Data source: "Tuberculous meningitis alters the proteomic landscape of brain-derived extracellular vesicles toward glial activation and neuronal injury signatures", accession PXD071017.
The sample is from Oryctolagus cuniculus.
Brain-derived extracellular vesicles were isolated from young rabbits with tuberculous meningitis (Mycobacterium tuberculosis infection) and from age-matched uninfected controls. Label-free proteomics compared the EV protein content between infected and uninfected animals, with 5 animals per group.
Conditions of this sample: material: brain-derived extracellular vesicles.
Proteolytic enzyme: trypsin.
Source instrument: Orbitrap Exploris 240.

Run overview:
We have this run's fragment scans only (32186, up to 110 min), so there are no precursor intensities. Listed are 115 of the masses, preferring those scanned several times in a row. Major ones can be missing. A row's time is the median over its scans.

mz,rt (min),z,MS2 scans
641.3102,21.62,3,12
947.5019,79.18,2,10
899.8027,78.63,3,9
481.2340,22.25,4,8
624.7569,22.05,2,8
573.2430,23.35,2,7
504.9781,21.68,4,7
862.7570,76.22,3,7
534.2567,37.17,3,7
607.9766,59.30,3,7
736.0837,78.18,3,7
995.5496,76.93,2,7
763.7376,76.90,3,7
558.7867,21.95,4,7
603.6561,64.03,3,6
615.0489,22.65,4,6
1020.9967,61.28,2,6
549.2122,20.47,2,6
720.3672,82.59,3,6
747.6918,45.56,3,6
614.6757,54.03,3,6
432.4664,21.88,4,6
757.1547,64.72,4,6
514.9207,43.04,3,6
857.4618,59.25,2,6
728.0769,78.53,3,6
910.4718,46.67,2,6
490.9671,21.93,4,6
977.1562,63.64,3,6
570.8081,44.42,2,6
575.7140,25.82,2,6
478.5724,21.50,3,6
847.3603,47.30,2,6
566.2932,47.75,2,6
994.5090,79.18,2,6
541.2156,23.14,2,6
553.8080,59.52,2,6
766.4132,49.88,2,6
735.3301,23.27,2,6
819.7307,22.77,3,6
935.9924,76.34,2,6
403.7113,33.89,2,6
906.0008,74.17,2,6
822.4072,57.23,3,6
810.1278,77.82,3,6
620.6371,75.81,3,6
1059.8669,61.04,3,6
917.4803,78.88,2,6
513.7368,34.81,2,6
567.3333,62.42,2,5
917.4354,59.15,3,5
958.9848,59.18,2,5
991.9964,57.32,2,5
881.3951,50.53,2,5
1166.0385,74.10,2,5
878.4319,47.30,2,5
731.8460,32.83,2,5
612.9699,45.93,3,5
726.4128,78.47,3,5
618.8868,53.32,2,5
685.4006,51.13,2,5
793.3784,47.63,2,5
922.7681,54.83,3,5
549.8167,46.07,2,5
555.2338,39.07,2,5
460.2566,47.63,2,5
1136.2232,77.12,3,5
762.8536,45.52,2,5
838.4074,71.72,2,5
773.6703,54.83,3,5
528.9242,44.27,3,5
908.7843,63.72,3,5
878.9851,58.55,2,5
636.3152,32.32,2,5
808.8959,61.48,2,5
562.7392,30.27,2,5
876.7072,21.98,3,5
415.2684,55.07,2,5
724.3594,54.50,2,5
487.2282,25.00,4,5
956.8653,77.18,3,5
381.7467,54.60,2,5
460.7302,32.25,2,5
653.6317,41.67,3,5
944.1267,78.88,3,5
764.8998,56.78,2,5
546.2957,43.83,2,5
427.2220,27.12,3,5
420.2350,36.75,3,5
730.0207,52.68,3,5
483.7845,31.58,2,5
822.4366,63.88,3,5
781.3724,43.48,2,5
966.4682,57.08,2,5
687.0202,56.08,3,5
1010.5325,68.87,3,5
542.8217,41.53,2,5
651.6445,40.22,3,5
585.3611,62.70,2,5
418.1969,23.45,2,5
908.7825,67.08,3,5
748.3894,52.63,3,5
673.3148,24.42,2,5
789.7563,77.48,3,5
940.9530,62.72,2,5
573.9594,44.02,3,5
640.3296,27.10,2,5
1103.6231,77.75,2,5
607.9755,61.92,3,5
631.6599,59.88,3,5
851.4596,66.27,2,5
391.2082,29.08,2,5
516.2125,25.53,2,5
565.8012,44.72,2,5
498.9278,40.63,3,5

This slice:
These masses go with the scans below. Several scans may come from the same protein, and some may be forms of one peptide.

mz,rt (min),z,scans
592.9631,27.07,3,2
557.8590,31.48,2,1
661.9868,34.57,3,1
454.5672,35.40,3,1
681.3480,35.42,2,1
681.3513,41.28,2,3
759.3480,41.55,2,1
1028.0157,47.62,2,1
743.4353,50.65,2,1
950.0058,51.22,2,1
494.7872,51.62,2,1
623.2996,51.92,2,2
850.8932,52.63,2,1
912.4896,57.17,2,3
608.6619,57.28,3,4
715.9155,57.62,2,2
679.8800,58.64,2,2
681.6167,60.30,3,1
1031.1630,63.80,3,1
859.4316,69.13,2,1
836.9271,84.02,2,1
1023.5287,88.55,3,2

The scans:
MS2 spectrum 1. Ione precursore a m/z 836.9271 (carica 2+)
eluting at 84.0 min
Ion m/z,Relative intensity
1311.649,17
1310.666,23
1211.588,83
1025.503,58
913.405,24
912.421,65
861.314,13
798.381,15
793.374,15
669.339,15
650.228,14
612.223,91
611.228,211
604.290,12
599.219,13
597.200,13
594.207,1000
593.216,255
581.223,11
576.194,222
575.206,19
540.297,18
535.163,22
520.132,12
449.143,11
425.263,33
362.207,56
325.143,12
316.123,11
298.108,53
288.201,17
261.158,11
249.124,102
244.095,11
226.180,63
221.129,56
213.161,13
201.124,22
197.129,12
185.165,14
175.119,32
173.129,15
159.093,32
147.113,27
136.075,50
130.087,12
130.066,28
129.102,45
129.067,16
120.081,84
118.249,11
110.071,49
Peak assignments:
175.119: y1 +R
288.201: y2 +L
425.263: y3 +H
540.297: y4 +D
669.339: y5 +E
798.381: y6 +E
912.421: y7 +N
1025.503: y8 +I
1211.588: y9 +W
1310.666: y10 +V
249.124: b2 +TF
362.207: b3 +L
221.129: a2
110.071: H immonium
120.081: F immonium
159.093: W immonium
Candidate: TFLVWINEEDHLR as its M+1 isotope
Conf.: probable
Source protein: Creatine kinase B-type (CKB, P00567)

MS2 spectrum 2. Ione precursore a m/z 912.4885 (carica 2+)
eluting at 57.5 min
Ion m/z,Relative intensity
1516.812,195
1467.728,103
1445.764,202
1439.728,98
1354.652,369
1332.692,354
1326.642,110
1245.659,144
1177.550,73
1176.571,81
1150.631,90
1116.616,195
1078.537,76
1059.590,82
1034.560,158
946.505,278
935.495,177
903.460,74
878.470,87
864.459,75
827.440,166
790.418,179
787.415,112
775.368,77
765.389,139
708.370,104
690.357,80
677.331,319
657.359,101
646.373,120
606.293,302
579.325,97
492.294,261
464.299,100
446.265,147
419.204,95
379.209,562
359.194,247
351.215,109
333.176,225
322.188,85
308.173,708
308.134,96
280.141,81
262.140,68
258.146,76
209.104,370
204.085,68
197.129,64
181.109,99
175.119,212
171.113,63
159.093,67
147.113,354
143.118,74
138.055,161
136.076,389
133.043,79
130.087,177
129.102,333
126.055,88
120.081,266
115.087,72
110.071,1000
Peak assignments:
147.113: y1 +K
333.176: y3 +GE
446.265: y4 +I
606.293: y5 +C[Carbamidomethyl]
677.331: y6 +A
790.418: y7 +I
946.505: y9 +GV
1059.590: y10 +L
1116.616: y11 +G
1245.659: y12 +E
1332.692: y13 +S
1445.764: y14 +L
1516.812: y15 +A
827.440: y16^2 +H
171.113: b2 +VA
308.173: b3 +H
379.209: b4 +A
492.294: b5 +L
579.325: b6 +S
708.370: b7 +E
765.389: b8 +G
878.470: b9 +L
935.495: b10 +G
1034.560: b11 +V
129.102: y1-18
130.087: y1-17
258.146: y2-18
690.357: b7-18
143.118: a2
351.215: a4
464.299: a5
181.109: internal AH-28
209.104: internal AH
280.141: internal AHA
322.188: internal HAL
110.071: H immonium
133.043: C(cam) immonium
Candidate: VAHALSEGLGVIAC[Carbamidomethyl]IGEK
Conf.: confident
Source protein: Triosephosphate isomerase (TPI1, P00939)

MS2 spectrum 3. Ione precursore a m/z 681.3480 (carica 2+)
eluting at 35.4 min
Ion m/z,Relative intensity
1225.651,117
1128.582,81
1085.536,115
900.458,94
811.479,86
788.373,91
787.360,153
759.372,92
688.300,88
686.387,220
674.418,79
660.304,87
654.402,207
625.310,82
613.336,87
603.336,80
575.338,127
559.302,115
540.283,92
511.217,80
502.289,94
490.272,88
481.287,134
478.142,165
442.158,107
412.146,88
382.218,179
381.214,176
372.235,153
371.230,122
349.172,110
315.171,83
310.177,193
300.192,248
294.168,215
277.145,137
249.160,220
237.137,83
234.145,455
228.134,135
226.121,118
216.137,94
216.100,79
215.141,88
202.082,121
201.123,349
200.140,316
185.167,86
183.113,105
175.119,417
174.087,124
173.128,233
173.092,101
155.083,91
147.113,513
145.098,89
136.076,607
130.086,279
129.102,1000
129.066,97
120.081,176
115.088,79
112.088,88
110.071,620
Peak assignments:
147.113: y1 +K
234.145: y2 +S
349.172: y3 +D
575.338: y5 +LL
674.418: y6 +V
811.479: y7 +H
1085.536: y9 +NC[Carbamidomethyl]
688.300: b5
787.360: b6 +V
129.102: y1-18
130.086: y1-17
216.137: y2-18
249.160: a2
110.071: H immonium
136.076: Y immonium
Candidate: IYNC[Carbamidomethyl]HVLLDSK
Conf.: confident
Source protein: Deaminated glutathione amidase (NIT1, G1SHF3)

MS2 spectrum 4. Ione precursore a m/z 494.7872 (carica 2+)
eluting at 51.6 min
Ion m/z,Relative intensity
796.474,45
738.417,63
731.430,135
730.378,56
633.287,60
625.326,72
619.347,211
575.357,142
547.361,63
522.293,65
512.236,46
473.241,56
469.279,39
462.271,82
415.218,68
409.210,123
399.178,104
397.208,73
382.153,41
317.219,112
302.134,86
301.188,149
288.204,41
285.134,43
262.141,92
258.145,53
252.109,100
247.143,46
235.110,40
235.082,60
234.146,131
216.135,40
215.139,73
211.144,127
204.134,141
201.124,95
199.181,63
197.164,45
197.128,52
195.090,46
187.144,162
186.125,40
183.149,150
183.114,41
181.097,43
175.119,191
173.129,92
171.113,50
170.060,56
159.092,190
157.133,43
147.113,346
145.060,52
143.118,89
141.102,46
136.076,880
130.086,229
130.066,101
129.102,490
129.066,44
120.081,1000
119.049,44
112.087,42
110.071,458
Peak assignments:
147.113: y1 +K
204.134: y2 +G
317.219: y3 +L
731.430: y7
145.060: b2 +SG
258.145: b3 +L
129.102: y1-18
130.086: y1-17
186.125: y2-18
Candidate: SGLSDVILGK
Conf.: probable
Source protein: Epidermal growth factor receptor substrate 15-like 1 (EPS15L1, G1SZW8)

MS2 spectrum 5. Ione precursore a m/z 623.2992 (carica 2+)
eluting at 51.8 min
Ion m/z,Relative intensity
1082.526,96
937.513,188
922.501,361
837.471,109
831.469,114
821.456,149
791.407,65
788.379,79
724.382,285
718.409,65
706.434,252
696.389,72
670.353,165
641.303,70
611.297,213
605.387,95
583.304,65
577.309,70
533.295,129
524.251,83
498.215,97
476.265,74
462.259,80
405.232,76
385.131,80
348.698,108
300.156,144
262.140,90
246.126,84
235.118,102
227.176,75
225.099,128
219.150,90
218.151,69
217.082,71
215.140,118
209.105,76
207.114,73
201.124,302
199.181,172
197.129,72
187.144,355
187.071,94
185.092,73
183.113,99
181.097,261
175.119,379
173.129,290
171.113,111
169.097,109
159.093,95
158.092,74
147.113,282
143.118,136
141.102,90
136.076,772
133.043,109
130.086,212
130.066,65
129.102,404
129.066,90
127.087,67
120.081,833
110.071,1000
Peak assignments:
175.119: y1 +R
605.387: y5
706.434: y6 +T
821.456: y7 +D
922.501: y8 +T
1082.526: y9 +C[Carbamidomethyl]
158.092: y1-17
120.081: F immonium
133.043: C(cam) immonium
136.076: Y immonium
Candidate: YC[Carbamidomethyl]TDTGLLFR
Conf.: confident
Source protein: Xaa-Pro dipeptidase (PEPD, A0A5F9CQN2)
Likely co-fragmented peptide: LLSHC[Carbamidomethyl]LLVTLANHHPSEFTPAVHASLDK/5 at m/z 622.33, with y1 147.113, b2 227.176, y2 262.140, y4 462.259, y5 533.295, b5 611.297, y6 670.353, b6 724.382, b7 837.471, y9 937.513

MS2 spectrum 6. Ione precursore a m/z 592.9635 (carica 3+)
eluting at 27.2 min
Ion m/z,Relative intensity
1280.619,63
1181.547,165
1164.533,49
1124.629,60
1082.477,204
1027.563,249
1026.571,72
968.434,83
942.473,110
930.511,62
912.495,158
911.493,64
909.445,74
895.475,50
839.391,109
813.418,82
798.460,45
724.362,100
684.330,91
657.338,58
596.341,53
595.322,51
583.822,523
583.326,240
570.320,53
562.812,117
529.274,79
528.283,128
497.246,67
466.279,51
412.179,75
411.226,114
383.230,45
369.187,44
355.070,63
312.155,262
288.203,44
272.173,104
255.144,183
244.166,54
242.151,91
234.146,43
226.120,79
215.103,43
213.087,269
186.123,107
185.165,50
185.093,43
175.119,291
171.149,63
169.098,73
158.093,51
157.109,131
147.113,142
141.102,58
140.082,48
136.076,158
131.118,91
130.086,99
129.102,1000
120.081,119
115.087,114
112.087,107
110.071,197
Peak assignments:
175.119: y1 +R
466.279: y3 +YK
595.322: y4 +E
724.362: y5 +E
839.391: y6 +D
968.434: y7 +E
1082.477: y8 +N
1181.547: y9 +V
1280.619: y10 +V
186.123: b2 +GK
596.341: b6
157.109: y1-18
158.093: y1-17
169.098: b2-17
312.155: internal PDV
411.226: internal PDVV
112.087: R-17 immonium
136.076: Y immonium
Candidate: GKPDVVVNEDEEYKR
Conf.: confident
Source protein: Acetyl-CoA acetyltransferase, mitochondrial (ACAT1, G1SIJ2)

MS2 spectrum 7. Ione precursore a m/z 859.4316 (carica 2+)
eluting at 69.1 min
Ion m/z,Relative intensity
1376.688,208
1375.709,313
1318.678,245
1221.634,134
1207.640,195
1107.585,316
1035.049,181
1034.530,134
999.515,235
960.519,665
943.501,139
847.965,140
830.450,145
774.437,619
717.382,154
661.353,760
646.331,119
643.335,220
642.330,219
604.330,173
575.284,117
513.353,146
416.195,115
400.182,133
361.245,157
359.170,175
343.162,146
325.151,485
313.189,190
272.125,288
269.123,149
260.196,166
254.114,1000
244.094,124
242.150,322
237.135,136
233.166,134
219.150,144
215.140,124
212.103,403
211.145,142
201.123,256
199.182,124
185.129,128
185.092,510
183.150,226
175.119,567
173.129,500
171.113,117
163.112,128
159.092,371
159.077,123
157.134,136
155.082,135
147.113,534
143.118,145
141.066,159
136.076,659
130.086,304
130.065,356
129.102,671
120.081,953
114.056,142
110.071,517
Peak assignments:
147.113: y1 +K
260.196: y2 +L
361.245: y3 +T
604.330: y5 +NE
661.353: y6 +G
774.437: y7 +L
960.519: y8 +W
1107.585: y9 +F
1221.634: y10 +N
1318.678: y11 +P
1375.709: y12 +G
114.056: b1 +[Acetyl]-A
185.092: b2 +A
272.125: b3 +S
343.162: b4 +A
400.182: b5 +G
129.102: y1-18
130.086: y1-17
643.335: y6-18
943.501: y8-17
254.114: b3-18
325.151: b4-18
141.066: internal AS-18
143.118: internal LG-28
155.082: internal GP
159.077: internal AS
171.113: internal LG
212.103: internal PN
215.140: internal TL
244.094: internal NE
269.123: internal GPN
359.170: internal PNF
416.195: internal GPNF
120.081: F immonium
159.092: W immonium
Candidate: [Acetyl]-AASAGPNFWLGNETLK
Conf.: confident
Source protein: Xaa-Pro dipeptidase (PEPD, A0A5F9CQN2)

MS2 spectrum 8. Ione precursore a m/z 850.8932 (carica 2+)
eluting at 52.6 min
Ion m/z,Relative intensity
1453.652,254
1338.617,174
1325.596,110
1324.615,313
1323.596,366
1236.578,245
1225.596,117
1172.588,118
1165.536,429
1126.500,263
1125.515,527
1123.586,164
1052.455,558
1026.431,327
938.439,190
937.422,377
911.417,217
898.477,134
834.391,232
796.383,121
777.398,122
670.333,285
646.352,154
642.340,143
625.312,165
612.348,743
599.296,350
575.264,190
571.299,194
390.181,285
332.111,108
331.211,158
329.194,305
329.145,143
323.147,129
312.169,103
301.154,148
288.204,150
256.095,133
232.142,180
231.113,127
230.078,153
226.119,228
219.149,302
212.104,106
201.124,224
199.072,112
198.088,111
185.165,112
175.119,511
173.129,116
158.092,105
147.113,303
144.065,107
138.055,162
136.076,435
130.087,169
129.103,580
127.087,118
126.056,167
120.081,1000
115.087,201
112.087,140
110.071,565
Peak assignments: -
Candidate: none found
Seems to contain ions of: VFDGGVVDDESYEIR/2 at m/z 850.40, with y1 175.119, y2 288.204, y6 796.383, y7 911.417, y8 1026.431, y12 1338.617, y13 1453.652

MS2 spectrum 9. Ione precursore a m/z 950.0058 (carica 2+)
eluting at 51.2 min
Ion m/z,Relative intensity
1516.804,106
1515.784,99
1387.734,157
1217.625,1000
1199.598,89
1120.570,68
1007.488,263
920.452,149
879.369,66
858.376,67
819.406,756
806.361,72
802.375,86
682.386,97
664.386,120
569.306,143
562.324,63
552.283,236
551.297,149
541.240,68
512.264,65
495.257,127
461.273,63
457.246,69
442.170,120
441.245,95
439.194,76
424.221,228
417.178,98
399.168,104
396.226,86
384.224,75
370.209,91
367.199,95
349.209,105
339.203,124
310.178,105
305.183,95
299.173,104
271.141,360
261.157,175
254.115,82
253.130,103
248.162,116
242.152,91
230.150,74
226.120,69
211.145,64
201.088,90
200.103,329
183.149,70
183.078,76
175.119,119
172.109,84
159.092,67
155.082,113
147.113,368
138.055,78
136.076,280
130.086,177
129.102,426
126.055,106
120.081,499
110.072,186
Peak assignments:
147.113: y1 +K
261.157: y2 +N
461.273: y4 +TV
562.324: y5 +T
819.406: y7 +PC[Carbamidomethyl]
920.452: y8 +T
1007.488: y9 +S
1120.570: y10 +I
1217.625: y11 +P
1387.734: y13 +GL
1515.784: y15 +GA
200.103: b2 +QA
271.141: b3 +A
384.224: b4 +L
441.245: b5 +G
569.306: b7 +AG
682.386: b8 +L
129.102: y1-18
130.086: y1-17
802.375: y7-17
183.078: b2-17
253.130: b3-18
254.115: b3-17
367.199: b4-17
424.221: b5-17
495.257: b6-17
551.297: b7-18
552.283: b7-17
664.386: b8-18
172.109: a2
183.149: internal LP-28
211.145: internal LP
242.152: internal ALG
299.173: internal LGAG
339.203: internal AGLP
Candidate: QAALGAGLPISTPC[Carbamidomethyl]TTVNK
Conf.: confident
Source protein: Acetyl-CoA acetyltransferase, mitochondrial (ACAT1, G1SIJ2)

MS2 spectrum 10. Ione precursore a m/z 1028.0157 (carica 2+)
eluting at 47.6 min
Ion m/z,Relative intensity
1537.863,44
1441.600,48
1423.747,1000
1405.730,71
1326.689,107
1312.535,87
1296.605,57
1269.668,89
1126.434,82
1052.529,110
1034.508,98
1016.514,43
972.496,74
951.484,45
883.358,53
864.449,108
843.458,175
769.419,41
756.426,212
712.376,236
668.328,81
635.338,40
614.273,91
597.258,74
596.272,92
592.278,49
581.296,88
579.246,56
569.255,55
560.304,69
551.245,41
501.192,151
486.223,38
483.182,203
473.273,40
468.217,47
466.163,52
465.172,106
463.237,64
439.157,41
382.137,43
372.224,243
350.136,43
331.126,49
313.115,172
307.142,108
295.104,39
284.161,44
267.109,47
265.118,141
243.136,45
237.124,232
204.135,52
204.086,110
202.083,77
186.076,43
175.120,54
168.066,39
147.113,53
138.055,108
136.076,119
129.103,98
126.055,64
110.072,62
Peak assignments:
147.113: y1 +K
204.135: y2 +G
372.224: y4 +PA
473.273: y5 +T
560.304: y6 +S
756.426: y8 +PV
843.458: y9 +S
972.496: y10 +E
1269.668: y13 +PSL
635.338: y13^2
1326.689: y14 +G
1423.747: y15 +P
712.376: y15^2
331.126: b3 +ESN
129.103: y1-18
1405.730: y15-18
313.115: b3-18
501.192: b5-18
614.273: b6-18
202.083: internal SN
243.136: internal LE
284.161: internal SPV
581.296: internal PGPSLE
Candidate: ESNSTLPGPSLESPVSTPAGK
Conf.: confident
Source protein: Deaminated glutathione amidase (NIT1, G1SHF3)

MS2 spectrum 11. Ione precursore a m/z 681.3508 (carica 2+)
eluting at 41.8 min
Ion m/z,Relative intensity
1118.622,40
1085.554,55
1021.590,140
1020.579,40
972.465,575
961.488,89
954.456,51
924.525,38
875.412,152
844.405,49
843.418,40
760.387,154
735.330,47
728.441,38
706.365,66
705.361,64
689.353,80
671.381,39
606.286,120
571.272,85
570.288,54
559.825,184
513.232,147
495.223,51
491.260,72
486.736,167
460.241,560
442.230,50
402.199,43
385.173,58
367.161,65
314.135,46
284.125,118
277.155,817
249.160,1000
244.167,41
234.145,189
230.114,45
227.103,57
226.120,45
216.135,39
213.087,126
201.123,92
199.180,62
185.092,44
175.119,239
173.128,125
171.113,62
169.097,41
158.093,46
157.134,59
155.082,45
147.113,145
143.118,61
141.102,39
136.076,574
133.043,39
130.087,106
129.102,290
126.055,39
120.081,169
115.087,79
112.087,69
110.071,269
The same precursor as scan 3, but 6 min later. Shared peaks include that scan's y1, y2 and y9.
Peak assignments:
147.113: y1 +K
234.145: y2 +S
1085.554: y9
277.155: b2 +IY
129.102: y1-18
130.087: y1-17
216.135: y2-18
954.456: y8-17
385.173: b6-18^2
249.160: a2
110.071: H immonium
133.043: C(cam) immonium
136.076: Y immonium
Candidate: IYNC[Carbamidomethyl]HVLLDSK
Conf.: likely
Source protein: Deaminated glutathione amidase (NIT1, G1SHF3), if the peptide is right

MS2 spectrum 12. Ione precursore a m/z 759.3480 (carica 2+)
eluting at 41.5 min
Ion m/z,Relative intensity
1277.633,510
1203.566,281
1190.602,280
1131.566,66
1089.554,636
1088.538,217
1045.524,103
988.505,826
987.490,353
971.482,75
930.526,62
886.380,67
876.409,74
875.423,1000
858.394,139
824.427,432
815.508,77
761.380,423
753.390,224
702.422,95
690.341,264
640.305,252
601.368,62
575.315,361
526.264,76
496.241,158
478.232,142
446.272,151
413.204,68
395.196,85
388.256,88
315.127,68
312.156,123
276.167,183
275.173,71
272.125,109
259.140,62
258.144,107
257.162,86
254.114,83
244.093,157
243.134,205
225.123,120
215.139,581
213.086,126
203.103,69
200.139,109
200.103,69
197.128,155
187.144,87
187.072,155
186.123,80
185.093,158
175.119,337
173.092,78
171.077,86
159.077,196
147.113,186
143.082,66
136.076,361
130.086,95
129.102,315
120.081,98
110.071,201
Peak assignments:
175.119: y1 +R
276.167: y2 +T
526.264: y4 +SY
640.305: y5 +N
753.390: y6 +I
824.427: y7 +A
987.490: y8 +Y
1088.538: y9 +T
1203.566: y10 +D
187.072: b2 +DA
315.127: b3 +Q
259.140: y2-17
159.077: a2
478.232: internal INSY
136.076: Y immonium
Candidate: DAQDTYAINSYTR
Conf.: confident
Source protein: Acetyl-CoA acetyltransferase, mitochondrial (ACAT1, G1SIJ2)

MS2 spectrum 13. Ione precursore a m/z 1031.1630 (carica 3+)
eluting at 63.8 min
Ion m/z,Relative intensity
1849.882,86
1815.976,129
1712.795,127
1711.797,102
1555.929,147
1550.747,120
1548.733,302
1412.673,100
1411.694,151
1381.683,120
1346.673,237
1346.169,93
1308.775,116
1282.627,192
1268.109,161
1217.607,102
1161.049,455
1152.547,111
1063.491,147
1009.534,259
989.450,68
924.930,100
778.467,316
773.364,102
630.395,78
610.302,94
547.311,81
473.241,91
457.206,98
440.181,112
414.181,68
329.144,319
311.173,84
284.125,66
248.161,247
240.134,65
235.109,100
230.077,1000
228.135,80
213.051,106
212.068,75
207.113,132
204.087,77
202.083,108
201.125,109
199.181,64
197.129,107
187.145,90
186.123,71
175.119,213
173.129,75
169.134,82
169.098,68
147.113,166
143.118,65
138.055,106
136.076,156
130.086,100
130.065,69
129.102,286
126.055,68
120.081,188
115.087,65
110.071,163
Peak assignments: -
Candidate: no peptide assigned
Seems to contain ions of: DNVAGVTLPVFEHYHEGTDSYELTGLAR/3 at m/z 1030.83, with y1 175.119, b2 230.077, b3 329.144, b5 457.206, y6 630.395, y9 1009.534, y12 1282.627, y14 1548.733, y15 1711.797

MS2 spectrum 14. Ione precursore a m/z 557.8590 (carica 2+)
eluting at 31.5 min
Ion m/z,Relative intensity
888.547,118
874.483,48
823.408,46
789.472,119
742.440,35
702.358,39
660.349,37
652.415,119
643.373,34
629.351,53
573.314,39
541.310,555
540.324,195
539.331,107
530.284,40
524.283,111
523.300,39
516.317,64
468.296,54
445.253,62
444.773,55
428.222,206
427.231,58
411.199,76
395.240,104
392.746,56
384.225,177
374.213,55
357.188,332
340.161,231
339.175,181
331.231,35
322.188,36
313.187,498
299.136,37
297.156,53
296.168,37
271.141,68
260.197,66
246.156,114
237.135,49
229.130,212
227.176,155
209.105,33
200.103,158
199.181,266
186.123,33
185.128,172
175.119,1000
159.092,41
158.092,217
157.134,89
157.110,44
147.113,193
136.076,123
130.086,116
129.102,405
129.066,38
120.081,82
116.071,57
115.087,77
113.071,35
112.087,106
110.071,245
Peak assignments:
147.113: y1 +K
260.197: y2 +L
331.231: y3 +A
468.296: y4 +H
539.331: y5 +A
652.415: y6 +L
789.472: y7 +H
395.240: y7^2
888.547: y8 +V
444.773: y8^2
227.176: b2 +II
392.746: b7^2
129.102: y1-18
130.086: y1-17
199.181: a2
322.188: internal HLA
110.071: H immonium
Candidate: IIVHLAHALK
Conf.: confident
Source protein: Acetyl-CoA acetyltransferase, mitochondrial (ACAT1, G1SIJ2)

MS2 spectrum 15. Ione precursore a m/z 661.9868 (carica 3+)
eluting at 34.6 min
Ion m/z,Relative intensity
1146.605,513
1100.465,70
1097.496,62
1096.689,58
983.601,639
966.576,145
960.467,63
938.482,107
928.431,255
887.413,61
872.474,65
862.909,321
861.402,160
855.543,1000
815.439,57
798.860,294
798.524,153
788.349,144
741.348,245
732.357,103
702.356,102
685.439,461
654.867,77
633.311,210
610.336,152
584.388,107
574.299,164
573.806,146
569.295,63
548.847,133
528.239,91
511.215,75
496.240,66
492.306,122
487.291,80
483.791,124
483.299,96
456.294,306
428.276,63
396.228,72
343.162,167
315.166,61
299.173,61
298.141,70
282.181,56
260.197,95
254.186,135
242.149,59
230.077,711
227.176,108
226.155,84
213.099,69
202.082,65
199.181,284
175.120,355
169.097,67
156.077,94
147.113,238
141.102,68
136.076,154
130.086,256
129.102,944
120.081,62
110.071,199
Peak assignments:
147.113: y1 +K
260.197: y2 +L
862.909: y14^2
928.431: y15^2 +M
633.311: b5
129.102: y1-18
130.086: y1-17
Candidate: KMMEIM[Oxidation]TREVQTN[Deamidated]DLK
Conf.: possible
Other contenders: KMMEIM[Oxidation]TREVQ[Deamidated]TNDLK, unlikely
The peaks do not settle the modification site.
Source protein: Small ribosomal subunit protein eS1 (RPS3A, G1SS70), if the peptide is right

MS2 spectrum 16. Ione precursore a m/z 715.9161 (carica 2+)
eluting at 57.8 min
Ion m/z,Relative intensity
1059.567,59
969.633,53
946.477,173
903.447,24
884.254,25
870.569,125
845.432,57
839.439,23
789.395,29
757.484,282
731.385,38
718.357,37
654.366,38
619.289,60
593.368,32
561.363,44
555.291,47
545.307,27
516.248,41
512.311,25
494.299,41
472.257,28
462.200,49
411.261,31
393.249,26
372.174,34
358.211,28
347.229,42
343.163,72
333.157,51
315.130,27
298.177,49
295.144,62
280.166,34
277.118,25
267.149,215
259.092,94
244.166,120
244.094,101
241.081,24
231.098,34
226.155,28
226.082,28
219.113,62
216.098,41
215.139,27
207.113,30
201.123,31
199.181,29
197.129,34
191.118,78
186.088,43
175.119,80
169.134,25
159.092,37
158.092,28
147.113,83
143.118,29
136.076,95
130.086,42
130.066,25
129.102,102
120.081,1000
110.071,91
Peak assignments:
147.113: y1 +K
347.229: y3 +TV
561.363: y5 +TI
757.484: y7 +PV
870.569: y8 +I
969.633: y9 +V
219.113: b2 +FA
333.157: b3 +N
462.200: b4 +E
129.102: y1-18
130.086: y1-17
191.118: a2
158.092: internal AN-28
169.134: internal PV-28
186.088: internal AN
197.129: internal PV
201.123: internal VT
215.139: internal TI
216.098: internal NE-28
226.082: internal NE-18
244.094: internal NE
280.166: internal PVT-18
298.177: internal PVT
315.130: internal ANE
343.163: internal NEV
411.261: internal IPVT
512.311: internal PVTIT
120.081: F immonium
Candidate: FANEVIPVTITVK
Conf.: confident
Source protein: Acetyl-CoA acetyltransferase, mitochondrial (ACAT1, G1SIJ2)

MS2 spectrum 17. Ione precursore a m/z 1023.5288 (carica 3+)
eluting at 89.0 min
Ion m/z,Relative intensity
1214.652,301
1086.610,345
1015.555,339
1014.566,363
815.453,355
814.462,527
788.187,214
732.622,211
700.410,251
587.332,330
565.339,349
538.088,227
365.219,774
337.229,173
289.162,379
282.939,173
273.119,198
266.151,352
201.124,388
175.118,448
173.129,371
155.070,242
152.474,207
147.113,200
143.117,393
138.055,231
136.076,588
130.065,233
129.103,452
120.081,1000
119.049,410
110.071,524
Peak assignments: -
Candidate: unidentified

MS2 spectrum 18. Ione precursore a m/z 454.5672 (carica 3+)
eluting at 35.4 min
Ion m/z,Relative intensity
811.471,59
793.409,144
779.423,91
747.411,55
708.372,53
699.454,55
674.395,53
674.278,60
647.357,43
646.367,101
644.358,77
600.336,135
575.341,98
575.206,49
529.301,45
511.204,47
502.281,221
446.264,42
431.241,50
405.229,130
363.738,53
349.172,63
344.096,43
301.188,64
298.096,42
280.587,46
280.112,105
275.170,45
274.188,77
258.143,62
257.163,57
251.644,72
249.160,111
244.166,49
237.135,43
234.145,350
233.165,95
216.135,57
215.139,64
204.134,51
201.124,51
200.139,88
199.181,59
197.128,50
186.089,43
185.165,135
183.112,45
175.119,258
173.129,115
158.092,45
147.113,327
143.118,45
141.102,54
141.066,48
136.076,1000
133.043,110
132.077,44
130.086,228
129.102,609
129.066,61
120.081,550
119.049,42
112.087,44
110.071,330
Same neutral mass as scan 3, in a different charge state and at about the same time. Shared peaks include scan 3's y1, y2, y3, y5 and y7.
Peak assignments:
147.113: y1 +K
234.145: y2 +S
349.172: y3 +D
575.341: y5 +LL
811.471: y7 +HV
129.102: y1-18
130.086: y1-17
216.135: y2-18
249.160: a2
575.206: internal YNC[Carbamidomethyl]H
110.071: H immonium
133.043: C(cam) immonium
136.076: Y immonium
Candidate: IYNC[Carbamidomethyl]HVLLDSK
Conf.: confident
Source protein: Deaminated glutathione amidase (NIT1, G1SHF3)

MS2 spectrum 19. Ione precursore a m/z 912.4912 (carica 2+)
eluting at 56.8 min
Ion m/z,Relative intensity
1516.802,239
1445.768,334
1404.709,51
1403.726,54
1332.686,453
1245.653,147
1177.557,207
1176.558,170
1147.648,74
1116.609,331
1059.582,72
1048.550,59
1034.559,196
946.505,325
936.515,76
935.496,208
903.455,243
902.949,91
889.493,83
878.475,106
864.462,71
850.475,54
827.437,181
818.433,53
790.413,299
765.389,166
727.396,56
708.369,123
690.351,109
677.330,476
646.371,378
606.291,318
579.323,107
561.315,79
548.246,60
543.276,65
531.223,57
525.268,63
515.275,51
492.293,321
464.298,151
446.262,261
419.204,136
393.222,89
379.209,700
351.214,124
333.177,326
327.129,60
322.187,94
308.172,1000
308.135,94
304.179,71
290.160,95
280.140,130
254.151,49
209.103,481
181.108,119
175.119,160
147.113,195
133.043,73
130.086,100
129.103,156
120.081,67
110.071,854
Same precursor as scan 2. The peaks in common include that scan's y9, y10, y11, y12, y13, y14, y15 and y16^2.
Peak assignments:
147.113: y1 +K
333.177: y3 +GE
446.262: y4 +I
606.291: y5 +C[Carbamidomethyl]
677.330: y6 +A
790.413: y7 +I
946.505: y9 +GV
1059.582: y10 +L
1116.609: y11 +G
1245.653: y12 +E
1332.686: y13 +S
1445.768: y14 +L
1516.802: y15 +A
827.437: y16^2 +H
308.172: b3 +VAH
379.209: b4 +A
492.293: b5 +L
579.323: b6 +S
708.369: b7 +E
765.389: b8 +G
878.475: b9 +L
935.496: b10 +G
1034.559: b11 +V
1147.648: b12 +I
129.103: y1-18
130.086: y1-17
818.433: y16-18^2
290.160: b3-18
561.315: b6-18
690.351: b7-18
351.214: a4
464.298: a5
850.475: a9
181.108: internal AH-28
209.103: internal AH
280.140: internal AHA
322.187: internal HAL
393.222: internal AHAL
110.071: H immonium
133.043: C(cam) immonium
Candidate: VAHALSEGLGVIAC[Carbamidomethyl]IGEK
Conf.: confident
Source protein: Triosephosphate isomerase (TPI1, P00939)

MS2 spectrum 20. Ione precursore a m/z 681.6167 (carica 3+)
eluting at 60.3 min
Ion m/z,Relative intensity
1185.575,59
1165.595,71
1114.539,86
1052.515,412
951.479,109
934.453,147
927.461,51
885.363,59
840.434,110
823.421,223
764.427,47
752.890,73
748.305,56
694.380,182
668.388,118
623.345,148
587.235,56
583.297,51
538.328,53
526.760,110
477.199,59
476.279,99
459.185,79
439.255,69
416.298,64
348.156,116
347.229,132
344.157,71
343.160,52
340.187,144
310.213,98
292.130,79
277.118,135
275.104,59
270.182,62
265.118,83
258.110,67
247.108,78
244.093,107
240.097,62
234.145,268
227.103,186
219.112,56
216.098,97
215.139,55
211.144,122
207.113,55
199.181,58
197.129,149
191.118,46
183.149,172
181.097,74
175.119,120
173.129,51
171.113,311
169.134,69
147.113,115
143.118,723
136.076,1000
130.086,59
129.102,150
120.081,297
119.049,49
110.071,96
Peak assignments:
175.119: y1 +R
748.305: y5
885.363: y6 +H
275.104: b2-18
265.118: a2
110.071: H immonium
120.081: F immonium
136.076: Y immonium
Candidate: EYEMESLFEHYC[Carbamidomethyl]YSR
Conf.: possible
Source protein: Xaa-Pro dipeptidase (PEPD, A0A5F9CQN2), if the peptide is right
Likely co-fragmented peptide: GIVDQSQQAYQEAFEISK/3 at m/z 681.00, with y1 147.113, b2 171.113, y2 234.145, b3 270.182, y3 347.229, y6 694.380, y7 823.421, y8 951.479, y9 1114.539, y10 1185.575

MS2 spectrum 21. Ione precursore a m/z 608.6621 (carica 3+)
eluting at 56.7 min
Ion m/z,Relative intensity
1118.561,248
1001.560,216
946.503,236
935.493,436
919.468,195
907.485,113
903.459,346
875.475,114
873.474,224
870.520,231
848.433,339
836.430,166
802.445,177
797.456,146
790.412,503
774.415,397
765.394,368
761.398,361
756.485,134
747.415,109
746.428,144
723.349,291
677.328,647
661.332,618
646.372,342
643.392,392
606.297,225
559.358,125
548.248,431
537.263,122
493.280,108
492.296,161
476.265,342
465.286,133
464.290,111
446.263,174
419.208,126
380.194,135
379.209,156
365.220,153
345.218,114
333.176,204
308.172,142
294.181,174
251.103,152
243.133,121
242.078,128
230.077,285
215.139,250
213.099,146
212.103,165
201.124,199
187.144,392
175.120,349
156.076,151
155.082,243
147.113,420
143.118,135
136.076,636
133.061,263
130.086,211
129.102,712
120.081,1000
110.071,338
Same neutral mass as scan 2, in a different charge state. Shared peaks include that scan's b10, y1, y3, y4, y5, y6, y7 and y9.
Peak assignments:
147.113: y1 +K
333.176: y3 +GE
446.263: y4 +I
606.297: y5 +C[Carbamidomethyl]
677.328: y6 +A
790.412: y7 +I
946.503: y9 +GV
308.172: b3 +VAH
379.209: b4 +A
492.296: b5 +L
765.394: b8 +SEG
935.493: b10 +LG
129.102: y1-18
130.086: y1-17
143.118: a2
110.071: H immonium
Candidate: VAHALSEGLGVIAC[Carbamidomethyl]IGEK
Conf.: confident
Source protein: Triosephosphate isomerase (TPI1, P00939)
Likely co-fragmented peptide: RFDEILEASDGIMVAR/3 at m/z 607.98, with y1 175.120, y4 476.265, b4 548.248, y6 646.372, b5 661.332, y7 761.398, b6 774.415, y8 848.433, b7 903.459, y9 919.468

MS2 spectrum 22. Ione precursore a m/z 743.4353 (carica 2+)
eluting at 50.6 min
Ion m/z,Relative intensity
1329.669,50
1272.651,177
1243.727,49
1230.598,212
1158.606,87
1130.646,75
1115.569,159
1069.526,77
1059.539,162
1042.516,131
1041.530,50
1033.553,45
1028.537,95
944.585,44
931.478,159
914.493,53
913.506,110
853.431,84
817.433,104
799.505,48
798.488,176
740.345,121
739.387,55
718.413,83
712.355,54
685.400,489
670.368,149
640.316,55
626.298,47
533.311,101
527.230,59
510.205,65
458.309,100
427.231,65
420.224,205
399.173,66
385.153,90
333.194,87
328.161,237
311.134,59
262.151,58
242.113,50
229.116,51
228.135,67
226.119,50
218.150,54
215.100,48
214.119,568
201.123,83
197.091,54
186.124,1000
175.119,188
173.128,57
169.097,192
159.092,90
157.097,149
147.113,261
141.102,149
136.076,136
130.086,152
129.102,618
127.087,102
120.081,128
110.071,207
Peak assignments:
147.113: y1 +K
218.150: y2 +A
718.413: y7
944.585: y9 +LI
1130.646: y11 +GE
1243.727: y12 +L
129.102: y1-18
130.086: y1-17
201.123: y2-17
226.119: b2-17
Candidate: KNLGELITTLNAAK
Conf.: probable
Source protein: Triosephosphate isomerase (TPI1, P00939)

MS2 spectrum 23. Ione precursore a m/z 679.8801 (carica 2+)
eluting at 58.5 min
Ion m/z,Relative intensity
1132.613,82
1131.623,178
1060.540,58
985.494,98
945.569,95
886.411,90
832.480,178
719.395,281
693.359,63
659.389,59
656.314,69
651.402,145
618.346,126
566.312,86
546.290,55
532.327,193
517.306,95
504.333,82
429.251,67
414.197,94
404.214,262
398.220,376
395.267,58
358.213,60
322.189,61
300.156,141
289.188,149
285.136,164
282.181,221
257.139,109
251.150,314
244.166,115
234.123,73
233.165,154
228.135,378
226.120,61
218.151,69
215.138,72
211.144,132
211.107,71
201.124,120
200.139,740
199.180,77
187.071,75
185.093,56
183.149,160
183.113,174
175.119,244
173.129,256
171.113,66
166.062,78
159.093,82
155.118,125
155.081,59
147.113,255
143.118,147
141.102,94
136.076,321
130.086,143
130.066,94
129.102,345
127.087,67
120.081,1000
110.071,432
Peak assignments:
147.113: y1 +K
218.151: y2 +A
289.188: y3 +A
404.214: y4 +N[Deamidated]
517.306: y5 +L
618.346: y6 +T
719.395: y7 +T
832.480: y8 +I
945.569: y9 +L
1131.623: y11 +GE
566.312: y11^2
228.135: b2 +NL
414.197: b4 +GE
129.102: y1-18
130.086: y1-17
201.124: y2-17
211.107: b2-17
200.139: a2
300.156: internal LGE
Candidate: NLGELITTLN[Deamidated]AAK
Conf.: confident
Source protein: Triosephosphate isomerase (TPI1, P00939)

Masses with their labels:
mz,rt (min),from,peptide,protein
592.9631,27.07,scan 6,GKPDVVVNEDEEYKR,ACAT1
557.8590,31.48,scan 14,IIVHLAHALK,ACAT1
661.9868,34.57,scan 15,KMMEIM[Oxidation]TREVQTN[Deamidated]DLK (uncertain),"RPS3A, if the peptide is right"
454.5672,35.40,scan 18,IYNC[Carbamidomethyl]HVLLDSK,NIT1
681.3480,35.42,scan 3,IYNC[Carbamidomethyl]HVLLDSK,NIT1
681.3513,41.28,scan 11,IYNC[Carbamidomethyl]HVLLDSK (uncertain),"NIT1, if the peptide is right"
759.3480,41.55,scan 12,DAQDTYAINSYTR,ACAT1
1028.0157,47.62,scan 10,ESNSTLPGPSLESPVSTPAGK,NIT1
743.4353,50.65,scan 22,KNLGELITTLNAAK,TPI1
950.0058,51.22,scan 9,QAALGAGLPISTPC[Carbamidomethyl]TTVNK,ACAT1
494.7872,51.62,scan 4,SGLSDVILGK,EPS15L1
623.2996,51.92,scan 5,YC[Carbamidomethyl]TDTGLLFR,PEPD
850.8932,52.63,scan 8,unassigned,-
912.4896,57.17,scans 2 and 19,VAHALSEGLGVIAC[Carbamidomethyl]IGEK,TPI1
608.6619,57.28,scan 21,VAHALSEGLGVIAC[Carbamidomethyl]IGEK,TPI1
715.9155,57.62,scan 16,FANEVIPVTITVK,ACAT1
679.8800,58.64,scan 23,NLGELITTLN[Deamidated]AAK,TPI1
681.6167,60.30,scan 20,EYEMESLFEHYC[Carbamidomethyl]YSR (uncertain),"PEPD, if the peptide is right"
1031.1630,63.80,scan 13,unassigned,-
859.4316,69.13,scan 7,[Acetyl]-AASAGPNFWLGNETLK,PEPD
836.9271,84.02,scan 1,TFLVWINEEDHLR as its M+1 isotope,CKB
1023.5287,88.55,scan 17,unassigned,-

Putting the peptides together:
- Scans 2, 19, 21, 22 and 23: 3 peptides of Triosephosphate isomerase (TPI1, P00939). These scans cover residues 20-33 and 114-131 of its 249 residues.
- Scans 3, 10 and 18: 2 peptides of Deaminated glutathione amidase (NIT1, G1SHF3). These scans cover residues 142-152 and 177-197 of its 327 residues. Scan 11 may belong here too.
- Scans 5 and 7: 2 peptides of Xaa-Pro dipeptidase (PEPD, A0A5F9CQN2). These scans cover residues 2-17 and 57-66 of its 481 residues. Scan 20 may belong here too.
- Scans 6, 9, 12, 14 and 16: 5 peptides of Acetyl-CoA acetyltransferase, mitochondrial (ACAT1, G1SIJ2). These scans cover residues 106-124, 209-221, 231-258 and 394-403 of its 427 residues.